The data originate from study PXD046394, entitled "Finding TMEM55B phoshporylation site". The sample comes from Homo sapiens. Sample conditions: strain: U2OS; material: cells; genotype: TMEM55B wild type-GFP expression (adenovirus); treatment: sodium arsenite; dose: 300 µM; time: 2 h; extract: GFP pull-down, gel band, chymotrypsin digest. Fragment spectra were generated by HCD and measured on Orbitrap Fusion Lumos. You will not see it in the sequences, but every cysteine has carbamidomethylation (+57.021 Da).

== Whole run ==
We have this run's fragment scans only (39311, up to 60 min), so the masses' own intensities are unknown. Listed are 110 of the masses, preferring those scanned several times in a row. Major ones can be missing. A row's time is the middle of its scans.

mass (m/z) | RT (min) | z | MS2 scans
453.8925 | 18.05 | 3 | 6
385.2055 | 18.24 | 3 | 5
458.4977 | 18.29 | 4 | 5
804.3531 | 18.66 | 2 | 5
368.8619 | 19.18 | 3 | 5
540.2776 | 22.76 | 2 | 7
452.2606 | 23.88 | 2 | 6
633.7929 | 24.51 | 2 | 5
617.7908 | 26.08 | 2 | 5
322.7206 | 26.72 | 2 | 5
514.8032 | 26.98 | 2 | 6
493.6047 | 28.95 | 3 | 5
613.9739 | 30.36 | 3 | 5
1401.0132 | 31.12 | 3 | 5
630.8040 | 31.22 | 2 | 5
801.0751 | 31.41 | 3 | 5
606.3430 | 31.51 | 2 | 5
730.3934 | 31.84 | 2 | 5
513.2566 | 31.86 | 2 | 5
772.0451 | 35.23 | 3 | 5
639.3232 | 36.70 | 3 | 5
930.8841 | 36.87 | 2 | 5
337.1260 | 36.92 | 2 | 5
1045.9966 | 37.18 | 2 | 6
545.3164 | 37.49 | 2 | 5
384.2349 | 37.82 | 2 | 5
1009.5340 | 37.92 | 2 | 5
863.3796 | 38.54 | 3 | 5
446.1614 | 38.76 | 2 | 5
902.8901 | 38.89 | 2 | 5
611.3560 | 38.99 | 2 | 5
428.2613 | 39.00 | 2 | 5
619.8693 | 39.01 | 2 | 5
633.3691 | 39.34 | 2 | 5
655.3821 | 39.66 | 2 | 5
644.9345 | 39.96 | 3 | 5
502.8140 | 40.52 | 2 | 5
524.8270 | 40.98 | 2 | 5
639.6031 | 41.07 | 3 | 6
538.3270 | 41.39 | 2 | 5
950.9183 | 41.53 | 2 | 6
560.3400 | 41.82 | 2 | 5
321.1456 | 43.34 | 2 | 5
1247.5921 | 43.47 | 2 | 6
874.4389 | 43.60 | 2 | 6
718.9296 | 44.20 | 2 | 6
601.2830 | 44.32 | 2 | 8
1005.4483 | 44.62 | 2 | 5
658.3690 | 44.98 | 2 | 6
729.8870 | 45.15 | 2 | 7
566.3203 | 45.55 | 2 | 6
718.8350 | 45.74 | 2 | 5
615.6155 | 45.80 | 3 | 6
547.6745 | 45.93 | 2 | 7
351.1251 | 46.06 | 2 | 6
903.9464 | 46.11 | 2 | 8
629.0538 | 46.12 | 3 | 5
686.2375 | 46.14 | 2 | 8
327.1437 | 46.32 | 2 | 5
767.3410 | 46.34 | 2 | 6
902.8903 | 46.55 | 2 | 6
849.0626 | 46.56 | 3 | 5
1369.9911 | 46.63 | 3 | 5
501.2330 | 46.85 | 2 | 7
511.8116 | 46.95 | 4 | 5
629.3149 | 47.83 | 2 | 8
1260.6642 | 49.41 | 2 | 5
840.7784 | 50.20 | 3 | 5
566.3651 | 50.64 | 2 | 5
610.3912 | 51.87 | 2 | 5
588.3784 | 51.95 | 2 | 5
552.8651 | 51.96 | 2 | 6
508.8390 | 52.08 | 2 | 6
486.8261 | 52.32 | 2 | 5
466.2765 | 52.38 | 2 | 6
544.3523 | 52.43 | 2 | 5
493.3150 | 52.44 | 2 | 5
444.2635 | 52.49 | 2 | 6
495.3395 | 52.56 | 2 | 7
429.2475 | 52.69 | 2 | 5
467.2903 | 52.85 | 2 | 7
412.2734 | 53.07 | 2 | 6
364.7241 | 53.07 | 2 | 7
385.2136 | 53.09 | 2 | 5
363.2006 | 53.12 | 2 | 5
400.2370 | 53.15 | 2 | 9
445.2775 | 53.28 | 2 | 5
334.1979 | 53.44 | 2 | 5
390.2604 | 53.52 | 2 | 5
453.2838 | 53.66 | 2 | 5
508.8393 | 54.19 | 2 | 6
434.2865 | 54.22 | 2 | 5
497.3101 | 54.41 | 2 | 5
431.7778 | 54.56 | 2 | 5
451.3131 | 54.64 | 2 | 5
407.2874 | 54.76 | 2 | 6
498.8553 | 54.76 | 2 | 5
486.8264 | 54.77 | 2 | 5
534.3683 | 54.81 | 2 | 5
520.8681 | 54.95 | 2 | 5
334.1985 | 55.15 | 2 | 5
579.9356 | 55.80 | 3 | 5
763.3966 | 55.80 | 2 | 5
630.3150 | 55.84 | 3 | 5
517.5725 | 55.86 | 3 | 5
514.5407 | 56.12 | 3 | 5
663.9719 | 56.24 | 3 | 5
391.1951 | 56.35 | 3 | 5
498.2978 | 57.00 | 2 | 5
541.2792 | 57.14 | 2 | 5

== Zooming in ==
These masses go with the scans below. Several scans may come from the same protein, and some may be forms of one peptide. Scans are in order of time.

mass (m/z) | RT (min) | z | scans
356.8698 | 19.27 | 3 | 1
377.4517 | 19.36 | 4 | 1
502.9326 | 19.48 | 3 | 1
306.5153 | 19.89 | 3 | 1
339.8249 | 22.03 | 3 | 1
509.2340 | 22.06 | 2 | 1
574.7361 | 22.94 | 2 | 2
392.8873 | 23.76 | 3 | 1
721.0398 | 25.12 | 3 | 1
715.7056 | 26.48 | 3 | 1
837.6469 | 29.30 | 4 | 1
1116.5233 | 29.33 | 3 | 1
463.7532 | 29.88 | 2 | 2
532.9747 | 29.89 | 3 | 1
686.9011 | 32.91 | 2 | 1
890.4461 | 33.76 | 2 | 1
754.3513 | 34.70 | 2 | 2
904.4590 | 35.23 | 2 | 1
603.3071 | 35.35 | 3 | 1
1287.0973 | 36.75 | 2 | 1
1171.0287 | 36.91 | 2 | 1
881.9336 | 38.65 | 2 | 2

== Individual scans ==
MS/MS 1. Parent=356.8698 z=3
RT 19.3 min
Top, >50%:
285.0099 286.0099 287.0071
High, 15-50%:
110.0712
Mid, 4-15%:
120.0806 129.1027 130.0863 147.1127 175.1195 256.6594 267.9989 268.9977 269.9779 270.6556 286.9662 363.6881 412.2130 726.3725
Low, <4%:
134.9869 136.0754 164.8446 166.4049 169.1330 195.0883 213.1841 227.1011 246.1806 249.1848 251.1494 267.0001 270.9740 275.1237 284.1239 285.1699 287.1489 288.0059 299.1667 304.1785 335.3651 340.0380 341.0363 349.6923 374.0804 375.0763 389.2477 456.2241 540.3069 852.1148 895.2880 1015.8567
Interpretation: FRVHGEPVK
Confidence in the match: 99%
Annotation:
  110.0712 imm H
  129.1027 y1-H2O
  130.0863 y1-NH3
  147.1127 y1
  412.2130 b7²⁺
  363.6881 b6²⁺
  726.3725 b6
  120.0806 imm F
  270.6556 b4²⁺
  299.1667 b5²⁺
  304.1785 b2
  287.1489 b2-NH3
  540.3069 b4
  246.1806 y2

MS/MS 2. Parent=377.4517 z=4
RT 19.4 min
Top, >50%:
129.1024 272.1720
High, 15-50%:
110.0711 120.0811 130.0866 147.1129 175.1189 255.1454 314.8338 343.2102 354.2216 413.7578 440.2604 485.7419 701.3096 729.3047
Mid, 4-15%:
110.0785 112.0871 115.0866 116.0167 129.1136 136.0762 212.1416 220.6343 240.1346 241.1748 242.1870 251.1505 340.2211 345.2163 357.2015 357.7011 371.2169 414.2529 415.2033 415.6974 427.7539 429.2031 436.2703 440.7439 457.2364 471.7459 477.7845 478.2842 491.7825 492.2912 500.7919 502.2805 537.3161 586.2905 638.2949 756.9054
Interpretation: LKDEARPCPPAPR
Confidence in the match: 99%
Annotation:
  272.1720 y2
  440.2604 y4
  175.1189 y1
  485.7419 b8²⁺
  343.2102 y3
  255.1454 y2-NH3
  129.1136 imm R
  112.0871 imm R-NH3
  537.3161 y5
  242.1870 b2
  220.6343 y4²⁺
  357.2015 b6²⁺

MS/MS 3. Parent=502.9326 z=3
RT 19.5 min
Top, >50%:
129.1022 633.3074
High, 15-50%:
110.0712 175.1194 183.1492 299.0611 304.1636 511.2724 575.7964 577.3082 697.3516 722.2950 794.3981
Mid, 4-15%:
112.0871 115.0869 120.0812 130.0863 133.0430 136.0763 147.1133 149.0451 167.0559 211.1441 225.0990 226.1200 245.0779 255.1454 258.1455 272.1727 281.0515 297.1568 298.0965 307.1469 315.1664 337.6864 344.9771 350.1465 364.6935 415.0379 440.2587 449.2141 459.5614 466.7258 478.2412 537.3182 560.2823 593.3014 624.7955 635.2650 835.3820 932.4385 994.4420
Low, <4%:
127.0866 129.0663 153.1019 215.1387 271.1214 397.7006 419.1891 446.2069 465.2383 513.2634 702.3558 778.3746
The same neutral mass as scan 2, at another charge and at about the same time. Recurring here: scan 2's y1, y2, y4 and y5.
Interpretation: LKDEARPCPPAPR
Confidence in the match: 99%
Annotation:
  633.3074 y11²⁺
  511.2724 y9²⁺
  575.7964 y10²⁺
  697.3516 y6
  175.1194 y1
  794.3981 y7
  255.1454 y2-NH3
  112.0871 imm R-NH3
  537.3182 y5
  133.0430 imm C(cam)
  624.7955 y11-NH3²⁺
  440.2587 y4
  272.1727 y2
  397.7006 y7²⁺
  465.2383 y12³⁺
Likely interfering peptide: KPDHVPISSEDER/3 at m/z 503.58, with y2 304.1636, y3 419.1891, b4 478.2412, b5 577.3082, y5 635.2650, y6 722.2950, y7 835.3820, y8 932.4385

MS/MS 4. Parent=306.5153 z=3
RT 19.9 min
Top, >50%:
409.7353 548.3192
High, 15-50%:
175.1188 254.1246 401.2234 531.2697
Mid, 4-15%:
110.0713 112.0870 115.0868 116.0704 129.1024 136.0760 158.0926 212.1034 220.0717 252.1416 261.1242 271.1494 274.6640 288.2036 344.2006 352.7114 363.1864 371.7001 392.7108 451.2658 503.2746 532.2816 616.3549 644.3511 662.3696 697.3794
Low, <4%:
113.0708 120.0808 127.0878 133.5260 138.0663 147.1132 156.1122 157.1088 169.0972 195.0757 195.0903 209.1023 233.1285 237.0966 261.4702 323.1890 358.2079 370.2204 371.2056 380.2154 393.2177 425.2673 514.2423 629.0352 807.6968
Interpretation: VNRPYLR
Confidence in the match: 99%
Annotation:
  409.7353 y6²⁺
  548.3192 y4
  175.1188 y1
  401.2234 y6-NH3²⁺
  531.2697 internal NRPY
  271.1494 internal NR
  451.2658 y3
  158.0926 y1-NH3
  112.0870 imm R-NH3
  288.2036 y2
  352.7114 y5²⁺
  274.6640 y4²⁺
  136.0760 imm Y
  344.2006 y5-NH3²⁺
  261.1242 internal PY
  157.1088 y1-H2O
  370.2204 b3
  233.1285 internal PY-CO

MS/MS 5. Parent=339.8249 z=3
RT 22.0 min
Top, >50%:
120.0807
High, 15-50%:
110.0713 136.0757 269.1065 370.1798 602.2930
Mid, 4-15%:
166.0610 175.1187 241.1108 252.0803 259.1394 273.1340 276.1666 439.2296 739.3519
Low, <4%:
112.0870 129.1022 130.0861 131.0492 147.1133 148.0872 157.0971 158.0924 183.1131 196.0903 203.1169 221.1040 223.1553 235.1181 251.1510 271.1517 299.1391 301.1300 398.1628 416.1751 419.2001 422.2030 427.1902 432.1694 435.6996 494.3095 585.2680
Interpretation: FMHYYTR
Confidence in the match: 99%
Annotation:
  120.0807 imm F
  602.2930 y4
  110.0713 imm H
  136.0757 imm Y
  370.1798 y5²⁺
  269.1065 internal MH
  439.2296 y3
  175.1187 y1
  739.3519 y5
  241.1108 internal MH-CO
  276.1666 y2
  273.1340 internal HY-CO
  259.1394 y2-NH3
  301.1300 internal HY
  158.0924 y1-NH3
  416.1751 b3
  432.1694 internal MHY
  435.6996 y6²⁺
  585.2680 y4-NH3
  112.0870 imm R-NH3
  398.1628 b3-H2O
  427.1902 y6-NH3²⁺
  422.2030 y3-NH3

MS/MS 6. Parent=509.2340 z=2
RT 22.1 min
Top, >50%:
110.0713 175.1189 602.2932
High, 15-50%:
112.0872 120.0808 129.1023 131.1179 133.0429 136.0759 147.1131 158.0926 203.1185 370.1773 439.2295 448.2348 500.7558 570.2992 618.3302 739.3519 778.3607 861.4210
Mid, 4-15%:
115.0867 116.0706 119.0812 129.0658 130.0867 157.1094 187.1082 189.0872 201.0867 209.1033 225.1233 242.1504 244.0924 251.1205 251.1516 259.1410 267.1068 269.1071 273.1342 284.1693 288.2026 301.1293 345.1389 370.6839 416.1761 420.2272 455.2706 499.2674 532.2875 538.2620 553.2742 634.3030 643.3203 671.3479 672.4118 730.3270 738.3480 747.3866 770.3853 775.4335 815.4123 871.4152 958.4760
The same neutral mass as scan 5, at another charge and at about the same time. The peaks in common include scan 5's b3, y1, y3, y4, y5 and y5²⁺.
Interpretation: FMHYYTR
Confidence in the match: 95%
Annotation:
  110.0713 imm H
  175.1189 y1
  602.2932 y4
  120.0808 imm F
  739.3519 y5
  370.1773 y5²⁺
  136.0759 imm Y
  439.2295 y3
  112.0872 imm R-NH3
  158.0926 y1-NH3
  157.1094 y1-H2O
  416.1761 b3
  251.1205 a2
  259.1410 y2-NH3
Likely interfering peptide: RNLADCLR/2 at m/z 509.27, with y2 288.2026, y3 448.2348, b4 455.2706, b5 570.2992, b6 730.3270, y6 747.3866, y7 861.4210

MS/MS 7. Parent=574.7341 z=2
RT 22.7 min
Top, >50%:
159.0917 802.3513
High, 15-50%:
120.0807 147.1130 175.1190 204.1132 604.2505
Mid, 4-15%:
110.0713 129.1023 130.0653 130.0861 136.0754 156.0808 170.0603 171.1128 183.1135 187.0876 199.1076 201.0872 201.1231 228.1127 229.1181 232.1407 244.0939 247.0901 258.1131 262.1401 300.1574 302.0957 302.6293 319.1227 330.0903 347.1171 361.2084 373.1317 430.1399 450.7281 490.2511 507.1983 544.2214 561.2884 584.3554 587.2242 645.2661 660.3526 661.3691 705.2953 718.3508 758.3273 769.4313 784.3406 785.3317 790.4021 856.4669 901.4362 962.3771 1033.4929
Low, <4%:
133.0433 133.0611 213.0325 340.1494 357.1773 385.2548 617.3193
Interpretation: WCPTPGCDR
Confidence in the match: 99%
Annotation:
  802.3513 y7
  159.0917 imm W
  604.2505 y5
  175.1190 y1
  319.1227 a2
  784.3406 y7-H2O
  587.2242 y5-NH3
  347.1171 b2
  171.1128 internal PT-CO
  302.6293 y5²⁺
  705.2953 y6
  199.1076 internal PT
  962.3771 y8
  785.3317 y7-NH3
  507.1983 y4
  430.1399 internal PGCD
  133.0433 imm C(cam)

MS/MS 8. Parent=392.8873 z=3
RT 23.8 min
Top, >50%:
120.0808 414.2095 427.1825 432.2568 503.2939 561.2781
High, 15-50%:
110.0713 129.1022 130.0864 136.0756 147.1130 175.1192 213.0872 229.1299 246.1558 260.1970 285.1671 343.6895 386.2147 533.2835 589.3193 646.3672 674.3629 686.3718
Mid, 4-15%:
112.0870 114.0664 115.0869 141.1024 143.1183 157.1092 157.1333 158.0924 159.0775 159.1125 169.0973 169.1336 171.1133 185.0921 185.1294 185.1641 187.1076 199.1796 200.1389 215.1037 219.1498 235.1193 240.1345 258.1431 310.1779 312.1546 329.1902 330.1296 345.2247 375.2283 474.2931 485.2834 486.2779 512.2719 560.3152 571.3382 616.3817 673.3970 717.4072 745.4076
Interpretation: RQEFLASVAR
Confidence in the match: 99%
Annotation:
  120.0808 imm F
  414.2095 b3
  503.2939 y5
  561.2781 b4
  432.2568 y4
  175.1192 y1
  533.2835 a4
  646.3672 a5
  674.3629 b5
  386.2147 a3
  229.1299 y2-NH3
  246.1558 y2
  285.1671 b2
  345.2247 y3
  187.1076 internal SV
  159.1125 internal SV-CO
  485.2834 y5-H2O
  158.0924 y1-NH3
  112.0870 imm R-NH3
  157.1333 internal LA-CO
  240.1345 internal ASV-H2O
  616.3817 y6
  159.0775 internal AS
  157.1092 y1-H2O
  258.1431 internal ASV
  171.1133 internal VA
  185.1294 internal LA
  169.0973 internal SV-H2O
  143.1183 internal VA-CO

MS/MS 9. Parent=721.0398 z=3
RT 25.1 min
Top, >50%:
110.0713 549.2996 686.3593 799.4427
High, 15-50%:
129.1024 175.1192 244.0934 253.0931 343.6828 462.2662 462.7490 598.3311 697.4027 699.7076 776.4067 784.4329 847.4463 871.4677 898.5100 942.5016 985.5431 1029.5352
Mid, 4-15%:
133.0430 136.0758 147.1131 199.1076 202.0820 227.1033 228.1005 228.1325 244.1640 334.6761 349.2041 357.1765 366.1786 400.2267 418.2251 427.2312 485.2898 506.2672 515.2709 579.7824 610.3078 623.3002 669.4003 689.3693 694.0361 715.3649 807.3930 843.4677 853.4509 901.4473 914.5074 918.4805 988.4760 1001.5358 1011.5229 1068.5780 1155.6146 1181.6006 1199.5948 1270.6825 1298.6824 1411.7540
Interpretation: RPGTSVVSSASM[Oxidation]SVLHSSSLR
Confidence in the match: 99%
Annotation:
  686.3593 y6
  799.4427 y7
  549.2996 y5
  110.0713 imm H
  985.5431 y9
  343.6828 y6²⁺
  598.3311 b6
  942.5016 b10
  175.1192 y1
  697.4027 b7
  699.7076 precursor-CH4SO³⁺
  1029.5352 b11
  898.5100 y8
  871.4677 b9
  784.4329 b8
  462.2662 y4
  462.7490 b10-H2O²⁺
  1011.5229 b11-H2O
  427.2312 b9-H2O²⁺
  914.5074 a10
  1155.6146 y11-CH4SO
  506.2672 b11-H2O²⁺
  1068.5780 y10-CH4SO
  400.2267 y7²⁺
  349.2041 b7²⁺
  853.4509 b9-H2O
  715.3649 precursor-NH3³⁺
  515.2709 b11²⁺
  623.3002 b13-H2O²⁺
  334.6761 y6-H2O²⁺
  1411.7540 b15-CH4SO
  610.3078 y11²⁺
  843.4677 a9
  669.4003 a7
  1001.5358 a11
  579.7824 b12-H2O²⁺

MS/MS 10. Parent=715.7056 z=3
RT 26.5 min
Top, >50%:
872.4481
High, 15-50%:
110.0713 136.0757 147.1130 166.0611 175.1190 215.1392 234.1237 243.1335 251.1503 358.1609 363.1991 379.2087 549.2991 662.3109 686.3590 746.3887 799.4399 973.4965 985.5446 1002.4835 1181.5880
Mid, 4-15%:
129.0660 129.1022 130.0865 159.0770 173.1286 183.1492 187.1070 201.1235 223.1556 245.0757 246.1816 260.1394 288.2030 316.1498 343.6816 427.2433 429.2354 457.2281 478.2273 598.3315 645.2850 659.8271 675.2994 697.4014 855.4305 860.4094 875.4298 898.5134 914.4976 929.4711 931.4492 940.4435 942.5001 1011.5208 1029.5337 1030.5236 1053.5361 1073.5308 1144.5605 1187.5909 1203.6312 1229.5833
Compared with scan 9, this peptide measures about 16.00 Da lighter. Shared peaks include scan 9's b11, y1, y5, y6, y6²⁺, y7, y8 and y9.
Interpretation: RPGTSVVSSASMSVLHSSSLR
Confidence in the match: 99%
Annotation:
  110.0713 imm H
  686.3590 y6
  175.1190 y1
  799.4399 y7
  549.2991 y5
  985.5446 y9
  1029.5337 b11
  697.4014 b7
  598.3315 b6
  343.6816 y6²⁺
  942.5001 b10
  898.5134 y8
  288.2030 y2
  1011.5208 b11-H2O
Likely interfering peptide: IEDVTPIPSDSTR/2 at m/z 715.36, with b2 243.1335, b3 358.1609, y3 363.1991, b4 457.2281, y4 478.2273, y6 662.3109, y8 872.4481, y9 973.4965, y11 1187.5909

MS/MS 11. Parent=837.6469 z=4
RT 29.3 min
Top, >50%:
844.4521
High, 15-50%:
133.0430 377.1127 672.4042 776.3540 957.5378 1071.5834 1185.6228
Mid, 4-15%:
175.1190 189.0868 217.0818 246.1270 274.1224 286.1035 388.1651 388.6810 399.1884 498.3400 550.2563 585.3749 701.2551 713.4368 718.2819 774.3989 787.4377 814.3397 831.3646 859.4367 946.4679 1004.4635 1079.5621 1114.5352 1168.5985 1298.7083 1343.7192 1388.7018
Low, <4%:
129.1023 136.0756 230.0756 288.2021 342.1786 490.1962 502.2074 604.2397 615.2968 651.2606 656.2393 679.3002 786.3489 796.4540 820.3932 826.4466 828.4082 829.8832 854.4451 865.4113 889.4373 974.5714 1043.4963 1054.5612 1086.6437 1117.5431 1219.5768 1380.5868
Interpretation: RGDVHSLLSNPPDPDEPSESTLDIPEGGSSSR
Confidence in the match: 90%
Annotation:
  776.3540 y8
  175.1190 y1
  1079.5621 b10
  1004.4635 y10
  550.2563 y6
  388.6810 y8²⁺
  1388.7018 b13
  889.4373 y9
  679.3002 y7
  865.4113 b16²⁺
  1117.5431 y11

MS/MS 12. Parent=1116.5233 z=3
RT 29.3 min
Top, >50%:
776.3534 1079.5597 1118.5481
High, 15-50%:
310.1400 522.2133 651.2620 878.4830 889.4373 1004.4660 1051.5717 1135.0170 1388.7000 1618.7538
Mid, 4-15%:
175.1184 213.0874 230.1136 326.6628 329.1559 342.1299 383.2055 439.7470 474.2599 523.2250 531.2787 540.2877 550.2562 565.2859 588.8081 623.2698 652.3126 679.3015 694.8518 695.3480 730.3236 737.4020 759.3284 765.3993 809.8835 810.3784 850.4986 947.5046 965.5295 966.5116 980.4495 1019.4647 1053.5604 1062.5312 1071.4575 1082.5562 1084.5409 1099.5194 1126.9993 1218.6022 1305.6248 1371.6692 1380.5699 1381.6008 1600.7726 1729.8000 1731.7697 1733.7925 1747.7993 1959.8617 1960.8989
The same neutral mass as scan 11, at another charge and at about the same time. Shared peaks include scan 11's b10, b13, y1, y6, y7, y8, y9 and y10.
Interpretation: RGDVHSLLSNPPDPDEPSESTLDIPEGGSSSR
Confidence in the match: 99%
Annotation:
  776.3534 y8
  1079.5597 b10
  889.4373 y9
  1135.0170 y22²⁺
  1388.7000 b13
  310.1400 internal PPD
  1618.7538 y16
  1004.4660 y10
  878.4830 b8
  1051.5717 a10
  651.2620 internal PPDPDE
  550.2562 y6
  1305.6248 y13
  531.2787 b10-H2O²⁺
  765.3993 b7
  1959.8617 y19
  1062.5312 b10-NH3
  329.1559 b3
  565.2859 b5
  1729.8000 b16
  326.6628 b6²⁺
  965.5295 b9
  474.2599 b9-H2O²⁺
  1099.5194 y11-H2O
  652.3126 b6
  540.2877 b10²⁺
  175.1184 y1
  342.1299 internal PDE
  759.3284 y8-NH3
  695.3480 b13²⁺ 13C
  1218.6022 y12
  439.7470 b8²⁺
  694.8518 b13²⁺
  383.2055 b7²⁺
  1600.7726 b15
  213.0874 internal PD
  679.3015 y7
  737.4020 a7
  1371.6692 b13-NH3
  1747.7993 y17
  947.5046 b9-H2O
  810.3784 y16²⁺ 13C
  980.4495 y19²⁺
  588.8081 b11²⁺
  809.8835 y16²⁺

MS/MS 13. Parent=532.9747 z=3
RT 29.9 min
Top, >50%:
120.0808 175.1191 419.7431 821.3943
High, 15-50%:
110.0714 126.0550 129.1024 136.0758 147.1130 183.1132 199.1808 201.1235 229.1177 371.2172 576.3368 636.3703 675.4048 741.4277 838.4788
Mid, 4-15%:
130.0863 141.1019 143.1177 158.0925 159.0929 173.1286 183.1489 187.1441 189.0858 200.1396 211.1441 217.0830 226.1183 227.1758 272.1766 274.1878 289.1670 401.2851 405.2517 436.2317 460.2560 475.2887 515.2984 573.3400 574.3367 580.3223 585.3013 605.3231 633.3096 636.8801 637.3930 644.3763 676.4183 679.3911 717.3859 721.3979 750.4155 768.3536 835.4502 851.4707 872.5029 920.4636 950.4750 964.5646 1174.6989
Interpretation: IDPPPLITAVAHPGAK
Confidence in the match: 99%
Annotation:
  201.1235 a2
  110.0714 imm H
  636.3703 y13²⁺
  129.1024 y1-H2O
  147.1130 y1
  229.1177 b2
  851.4707 y9
  130.0863 y1-NH3
  750.4155 y8
  964.5646 y10
  580.3223 y6
  200.1396 y2-H2O
  679.3911 y7
  1174.6989 y12
Likely interfering peptide: FRGPFTDVVTTNLK/3 at m/z 532.29, with y4 475.2887, y5 576.3368, b5 605.3231, y6 675.4048, b7 821.3943, b8 920.4636

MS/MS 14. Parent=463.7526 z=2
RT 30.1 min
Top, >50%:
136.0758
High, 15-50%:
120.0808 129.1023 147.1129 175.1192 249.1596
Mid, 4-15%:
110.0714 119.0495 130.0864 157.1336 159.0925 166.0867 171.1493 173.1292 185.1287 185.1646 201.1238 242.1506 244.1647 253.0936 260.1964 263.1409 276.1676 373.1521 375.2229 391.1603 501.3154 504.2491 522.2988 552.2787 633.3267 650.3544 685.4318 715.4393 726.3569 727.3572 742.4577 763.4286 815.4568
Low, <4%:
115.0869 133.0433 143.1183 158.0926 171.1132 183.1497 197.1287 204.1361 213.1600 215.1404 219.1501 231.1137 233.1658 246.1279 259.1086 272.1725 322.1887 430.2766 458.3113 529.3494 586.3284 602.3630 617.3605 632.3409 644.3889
Interpretation: YLQFDIK
Confidence in the match: 99%
Annotation:
  136.0758 imm Y
  120.0808 imm F
  147.1129 y1
  249.1596 a2
  129.1023 y1-H2O
  260.1964 y2
  242.1506 internal LQ
  130.0864 y1-NH3
  633.3267 y5-NH3
  650.3544 y5
  763.4286 y6
  522.2988 y4
  391.1603 internal QFD
  552.2787 b4
  375.2229 y3
  632.3409 y5-H2O

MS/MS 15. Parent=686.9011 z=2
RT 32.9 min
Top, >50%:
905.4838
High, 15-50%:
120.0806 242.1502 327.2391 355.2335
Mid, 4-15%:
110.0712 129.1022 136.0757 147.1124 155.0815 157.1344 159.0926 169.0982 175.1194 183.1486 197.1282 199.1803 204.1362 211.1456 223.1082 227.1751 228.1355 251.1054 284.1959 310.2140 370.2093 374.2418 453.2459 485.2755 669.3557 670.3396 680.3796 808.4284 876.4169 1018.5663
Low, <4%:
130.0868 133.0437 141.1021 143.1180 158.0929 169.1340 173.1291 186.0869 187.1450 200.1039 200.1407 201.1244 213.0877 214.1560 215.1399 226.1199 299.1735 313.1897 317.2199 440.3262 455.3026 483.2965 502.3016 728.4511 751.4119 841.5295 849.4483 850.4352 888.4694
Interpretation: AGLLLPGAGATLYR
Confidence in the match: 99%
Annotation:
  905.4838 y9
  242.1502 b3
  327.2391 a4
  355.2335 b4
  199.1803 internal LL-CO
  175.1194 y1
  136.0757 imm Y
  1018.5663 y10
  197.1282 internal TL-H2O
  227.1751 internal LL
  808.4284 y8
  453.2459 y9²⁺
  155.0815 internal PG
  284.1959 internal GLL
  183.1486 internal LP-CO
  211.1456 internal LP
  680.3796 y6
  888.4694 y9-NH3
  200.1039 internal AGA
  187.1450 internal TL-CO
  215.1399 internal TL
  214.1560 a3
  226.1199 internal PGA
  751.4119 y7
  158.0929 y1-NH3
  186.0869 internal GAG

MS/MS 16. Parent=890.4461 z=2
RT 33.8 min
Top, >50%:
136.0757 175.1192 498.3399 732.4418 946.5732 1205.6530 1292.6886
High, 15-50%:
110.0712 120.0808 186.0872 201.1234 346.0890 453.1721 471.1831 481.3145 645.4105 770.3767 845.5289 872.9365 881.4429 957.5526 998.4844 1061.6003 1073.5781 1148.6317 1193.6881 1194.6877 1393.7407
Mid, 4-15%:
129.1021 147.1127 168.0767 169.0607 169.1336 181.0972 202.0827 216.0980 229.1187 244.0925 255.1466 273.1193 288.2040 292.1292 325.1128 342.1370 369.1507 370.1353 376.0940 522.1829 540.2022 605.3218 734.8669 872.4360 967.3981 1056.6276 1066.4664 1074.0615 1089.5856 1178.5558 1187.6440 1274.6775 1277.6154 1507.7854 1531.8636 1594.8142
Interpretation: QGSNTSGSDTLSFPLLR
Confidence in the match: 99%
Annotation:
  1292.6886 y12
  1205.6530 y11
  498.3399 y4
  732.4418 y6
  946.5732 y8
  175.1192 y1
  881.4429 precursor-H2O²⁺
  1393.7407 y13
  1061.6003 y9
  201.1234 internal LS
  1148.6317 y10
  645.4105 y5
  471.1831 b5-NH3
  845.5289 y7
  186.0872 b2
  481.3145 y4-NH3
  120.0808 imm F
  1507.7854 y14
  370.1353 b4-NH3
  168.0767 b2-H2O
  202.0827 internal SN
  1274.6775 y12-H2O
  369.1507 b4-H2O
  288.2040 y2
  216.0980 internal NT
  273.1193 b3
  1594.8142 y15
  1187.6440 y11-H2O
  169.0607 b2-NH3

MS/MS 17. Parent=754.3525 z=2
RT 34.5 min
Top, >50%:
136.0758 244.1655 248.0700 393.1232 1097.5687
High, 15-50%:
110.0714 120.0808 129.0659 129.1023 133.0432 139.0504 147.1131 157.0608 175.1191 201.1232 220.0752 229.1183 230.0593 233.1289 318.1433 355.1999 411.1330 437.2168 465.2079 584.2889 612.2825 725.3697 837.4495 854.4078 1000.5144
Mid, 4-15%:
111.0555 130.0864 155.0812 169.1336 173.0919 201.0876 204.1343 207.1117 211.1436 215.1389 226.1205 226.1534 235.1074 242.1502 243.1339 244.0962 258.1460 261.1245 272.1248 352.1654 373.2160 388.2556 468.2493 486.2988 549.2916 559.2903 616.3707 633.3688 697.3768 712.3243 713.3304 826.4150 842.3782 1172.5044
Interpretation: CSYPYGFFLEPK
Confidence in the match: 99%
Annotation:
  136.0758 imm Y
  244.1655 y2
  1097.5687 y9
  248.0700 b2
  393.1232 b3-H2O
  230.0593 b2-H2O
  220.0752 a2
  120.0808 imm F
  147.1131 y1
  411.1330 b3
  129.1023 y1-H2O
  233.1289 internal YP-CO
  133.0432 a1
  837.4495 y7
  1000.5144 y8
  612.2825 internal PYGFF
  355.1999 y3-H2O
  318.1433 internal PYG
  725.3697 internal PYGFFL
  130.0864 y1-NH3
  352.1654 internal GFF
  261.1245 internal YP
  549.2916 y9²⁺
  633.3688 y5
  215.1389 internal LE-CO
  243.1339 internal LE
  226.1534 y2-H2O
  486.2988 y4

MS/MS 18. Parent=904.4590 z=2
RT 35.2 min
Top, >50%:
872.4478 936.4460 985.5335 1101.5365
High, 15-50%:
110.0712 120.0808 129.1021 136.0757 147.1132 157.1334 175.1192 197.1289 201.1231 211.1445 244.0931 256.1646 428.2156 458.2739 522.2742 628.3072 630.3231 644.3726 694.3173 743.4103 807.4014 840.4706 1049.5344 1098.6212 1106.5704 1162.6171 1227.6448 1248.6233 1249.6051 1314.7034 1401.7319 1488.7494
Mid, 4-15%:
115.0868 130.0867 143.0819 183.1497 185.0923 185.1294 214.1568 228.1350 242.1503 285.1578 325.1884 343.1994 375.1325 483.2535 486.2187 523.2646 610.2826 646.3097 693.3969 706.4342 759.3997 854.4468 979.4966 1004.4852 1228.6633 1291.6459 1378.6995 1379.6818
Interpretation: AALSSSELLELGDSLM[Oxidation]R
Confidence in the match: 99%
Annotation:
  872.4478 y8-CH4SO
  985.5335 y9-CH4SO
  936.4460 y8
  175.1192 y1
  743.4103 y7-CH4SO
  694.3173 y6
  630.3231 y6-CH4SO
  807.4014 y7
  1098.6212 y10-CH4SO
  1049.5344 y9
  458.2739 y4-CH4SO
  522.2742 y4
  1488.7494 y14-CH4SO
  1162.6171 y10
  1401.7319 y13-CH4SO
  256.1646 b3
  759.3997 b8
  143.0819 b2
  343.1994 b4
  1378.6995 y12
  646.3097 b7
  115.0868 a2
  854.4468 b9-H2O
  1291.6459 y11
  325.1884 b4-H2O
Likely interfering peptide: AIQDMFPNMDQEVIR/2 at m/z 903.93, with b2 185.1294, b4 428.2156, y5 644.3726, y8 1004.4852, y9 1101.5365

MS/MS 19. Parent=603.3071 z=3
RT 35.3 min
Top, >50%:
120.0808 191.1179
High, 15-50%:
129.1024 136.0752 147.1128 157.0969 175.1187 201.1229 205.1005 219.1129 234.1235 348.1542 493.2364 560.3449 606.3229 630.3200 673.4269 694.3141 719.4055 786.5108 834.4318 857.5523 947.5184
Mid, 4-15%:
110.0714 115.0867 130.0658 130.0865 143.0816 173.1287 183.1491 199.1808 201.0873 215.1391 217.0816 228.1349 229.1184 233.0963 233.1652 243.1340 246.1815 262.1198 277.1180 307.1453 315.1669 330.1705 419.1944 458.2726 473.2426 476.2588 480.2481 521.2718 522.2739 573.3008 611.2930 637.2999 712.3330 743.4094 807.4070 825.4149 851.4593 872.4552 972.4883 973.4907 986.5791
Same neutral mass as scan 18, at another charge and at about the same time. Recurring here: that scan's b2, y1, y4, y6 and y7.
Interpretation: AALSSSELLELGDSLM[Oxidation]R
Confidence in the match: 90%
Annotation:
  694.3141 y6
  630.3200 y6-CH4SO
  175.1187 y1
  743.4094 y7-CH4SO
  522.2739 y4
  458.2726 y4-CH4SO
  807.4070 y7
  872.4552 b9
  115.0867 a2
  573.3008 y10-NH3²⁺
  143.0816 b2
  637.2999 y5

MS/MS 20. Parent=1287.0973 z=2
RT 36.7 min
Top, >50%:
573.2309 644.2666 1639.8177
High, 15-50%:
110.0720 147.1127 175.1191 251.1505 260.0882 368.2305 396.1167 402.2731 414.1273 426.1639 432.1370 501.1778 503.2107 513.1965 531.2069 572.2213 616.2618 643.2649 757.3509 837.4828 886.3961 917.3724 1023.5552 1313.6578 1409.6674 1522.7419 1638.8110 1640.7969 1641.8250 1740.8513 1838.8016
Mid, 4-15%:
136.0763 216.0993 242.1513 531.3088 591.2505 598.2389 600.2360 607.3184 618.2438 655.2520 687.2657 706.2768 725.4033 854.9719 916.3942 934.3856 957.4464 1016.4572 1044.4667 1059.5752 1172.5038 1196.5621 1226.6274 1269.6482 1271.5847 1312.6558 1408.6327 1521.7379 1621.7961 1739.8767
Interpretation: GDGSDVSSQTPQTSSDWLEQVHLV as its M+1 isotope
Confidence in the match: 90%
Annotation:
  1639.8177 y14 13C
  1638.8110 y14
  368.2305 y3
  414.1273 b5-H2O
  513.1965 b6-H2O
  531.2069 b6
  432.1370 b5
  110.0720 imm H
  503.2107 a6
  260.0882 internal DGS
  837.4828 y7
  616.2618 internal PQTSSD
  1023.5552 y8
  1313.6578 y11 13C
  687.2657 b8-H2O
  1312.6558 y11
  1621.7961 y14-NH3
  618.2438 b7
  600.2360 b7-H2O
  934.3856 b10
  1739.8767 y15

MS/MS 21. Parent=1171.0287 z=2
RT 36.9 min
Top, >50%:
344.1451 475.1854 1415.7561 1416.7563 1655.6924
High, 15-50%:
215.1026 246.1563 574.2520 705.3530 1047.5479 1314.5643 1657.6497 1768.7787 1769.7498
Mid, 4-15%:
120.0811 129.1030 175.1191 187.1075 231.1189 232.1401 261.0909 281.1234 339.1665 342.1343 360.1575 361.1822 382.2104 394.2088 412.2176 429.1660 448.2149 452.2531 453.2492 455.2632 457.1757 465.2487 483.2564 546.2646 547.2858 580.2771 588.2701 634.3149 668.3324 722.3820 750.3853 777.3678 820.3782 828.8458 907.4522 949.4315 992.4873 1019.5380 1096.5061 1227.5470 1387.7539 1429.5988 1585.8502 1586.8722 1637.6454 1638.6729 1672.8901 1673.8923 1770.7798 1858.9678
Interpretation: DVELVLPEDSM[Oxidation]FEDASVSEGR as its M+1 isotope
Confidence in the match: 65%
Alternatives: DVELVLP[Oxidation]EDSMFEDASVSEGR as its M+1 isotope, probability 30%
The peaks do not settle the modification site.
Annotation, taking the likeliest candidate:
  344.1451 b3
  705.3530 y7
  215.1026 b2
  187.1075 a2
  820.3782 y8
  232.1401 y2
  448.2149 y4
  175.1191 y1
  120.0811 imm F
  634.3149 y6
  547.2858 y5
  361.1822 y3
  992.4873 b9-H2O

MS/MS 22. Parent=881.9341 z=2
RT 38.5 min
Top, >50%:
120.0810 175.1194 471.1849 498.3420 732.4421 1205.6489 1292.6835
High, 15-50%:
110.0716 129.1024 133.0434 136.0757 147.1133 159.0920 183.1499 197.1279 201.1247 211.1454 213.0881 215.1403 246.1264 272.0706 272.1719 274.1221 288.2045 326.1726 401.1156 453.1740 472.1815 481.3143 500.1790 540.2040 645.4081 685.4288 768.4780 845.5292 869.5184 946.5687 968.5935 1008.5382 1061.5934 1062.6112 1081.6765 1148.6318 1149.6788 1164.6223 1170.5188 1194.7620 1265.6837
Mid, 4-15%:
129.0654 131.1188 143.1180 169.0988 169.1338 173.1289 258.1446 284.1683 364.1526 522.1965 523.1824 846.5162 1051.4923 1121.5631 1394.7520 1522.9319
Relative to scan 16, this peptide measures about 17.02 Da lighter. The peaks in common include that scan's y5, y6, y7, y8, y9, y10, y11 and y12.
Interpretation: [Gln->pyro-Glu]-QGSNTSGSDTLSFPLLR
Confidence in the match: 99%
Annotation:
  498.3420 y4
  732.4421 y6
  120.0810 imm F
  175.1194 y1
  1205.6489 y11
  1292.6835 y12
  471.1849 b5
  645.4081 y5
  453.1740 b5-H2O
  946.5687 y8
  183.1499 internal PL-CO
  1061.5934 y9
  288.2045 y2
  845.5292 y7
  1148.6318 y10
  211.1454 internal PL
  215.1403 internal TL
  481.3143 y4-NH3
  201.1247 internal LS
  540.2040 b6-H2O
  197.1279 internal TL-H2O
  173.1289 internal LS-CO

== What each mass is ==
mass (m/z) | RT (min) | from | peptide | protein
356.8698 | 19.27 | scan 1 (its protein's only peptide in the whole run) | FRVHGEPVK | SUN1 (rests on one peptide)
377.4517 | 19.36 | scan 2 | LKDEARPCPPAPR | DCHS1
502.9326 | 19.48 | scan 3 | LKDEARPCPPAPR | DCHS1
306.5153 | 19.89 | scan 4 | VNRPYLR | ANKIB1
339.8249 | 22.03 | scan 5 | FMHYYTR | ANKIB1
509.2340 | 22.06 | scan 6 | FMHYYTR | ANKIB1
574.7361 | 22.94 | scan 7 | WCPTPGCDR | ANKIB1
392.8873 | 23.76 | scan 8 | RQEFLASVAR | ANKIB1
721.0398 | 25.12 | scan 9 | RPGTSVVSSASM[Oxidation]SVLHSSSLR | ANKIB1
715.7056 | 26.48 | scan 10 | RPGTSVVSSASMSVLHSSSLR | ANKIB1
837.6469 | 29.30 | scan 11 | RGDVHSLLSNPPDPDEPSESTLDIPEGGSSSR | ANKIB1
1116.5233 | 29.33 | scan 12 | RGDVHSLLSNPPDPDEPSESTLDIPEGGSSSR | ANKIB1
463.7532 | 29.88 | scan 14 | YLQFDIK | ANKIB1
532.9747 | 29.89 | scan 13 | IDPPPLITAVAHPGAK | DCHS1
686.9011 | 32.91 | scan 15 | AGLLLPGAGATLYR | DCHS1
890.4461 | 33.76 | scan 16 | QGSNTSGSDTLSFPLLR | ANKIB1
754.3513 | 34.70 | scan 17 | CSYPYGFFLEPK | ANKIB1
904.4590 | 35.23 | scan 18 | AALSSSELLELGDSLM[Oxidation]R | ANKIB1
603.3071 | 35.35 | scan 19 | AALSSSELLELGDSLM[Oxidation]R | ANKIB1
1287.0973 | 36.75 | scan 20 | GDGSDVSSQTPQTSSDWLEQVHLV as its M+1 isotope | ANKIB1
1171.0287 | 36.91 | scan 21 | DVELVLPEDSM[Oxidation]FEDASVSEGR as its M+1 isotope (site uncertain) | ANKIB1
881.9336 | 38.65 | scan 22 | [Gln->pyro-Glu]-QGSNTSGSDTLSFPLLR | ANKIB1

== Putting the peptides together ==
- Scans 2, 3, 13 and 15: 3 peptides of Protocadherin-16 (DCHS1, Q96JQ0). These scans cover residues 3095-3108 and 3186-3214 of its 3298 residues.
- Scans 4, 5, 6, 7, 8, 9, 10, 11, 12, 14, 16, 17, 18, 19, 20, 21 and 22: 12 peptides of Ankyrin repeat and IBR domain-containing protein 1 (ANKIB1, Q9P2G1). These scans cover residues 404-410, 421-429, 436-452, 598-604, 662-673, 698-704, 721-730, 777-829, 908-924, 1013-1033 and 1066-1089 of its 1089 residues.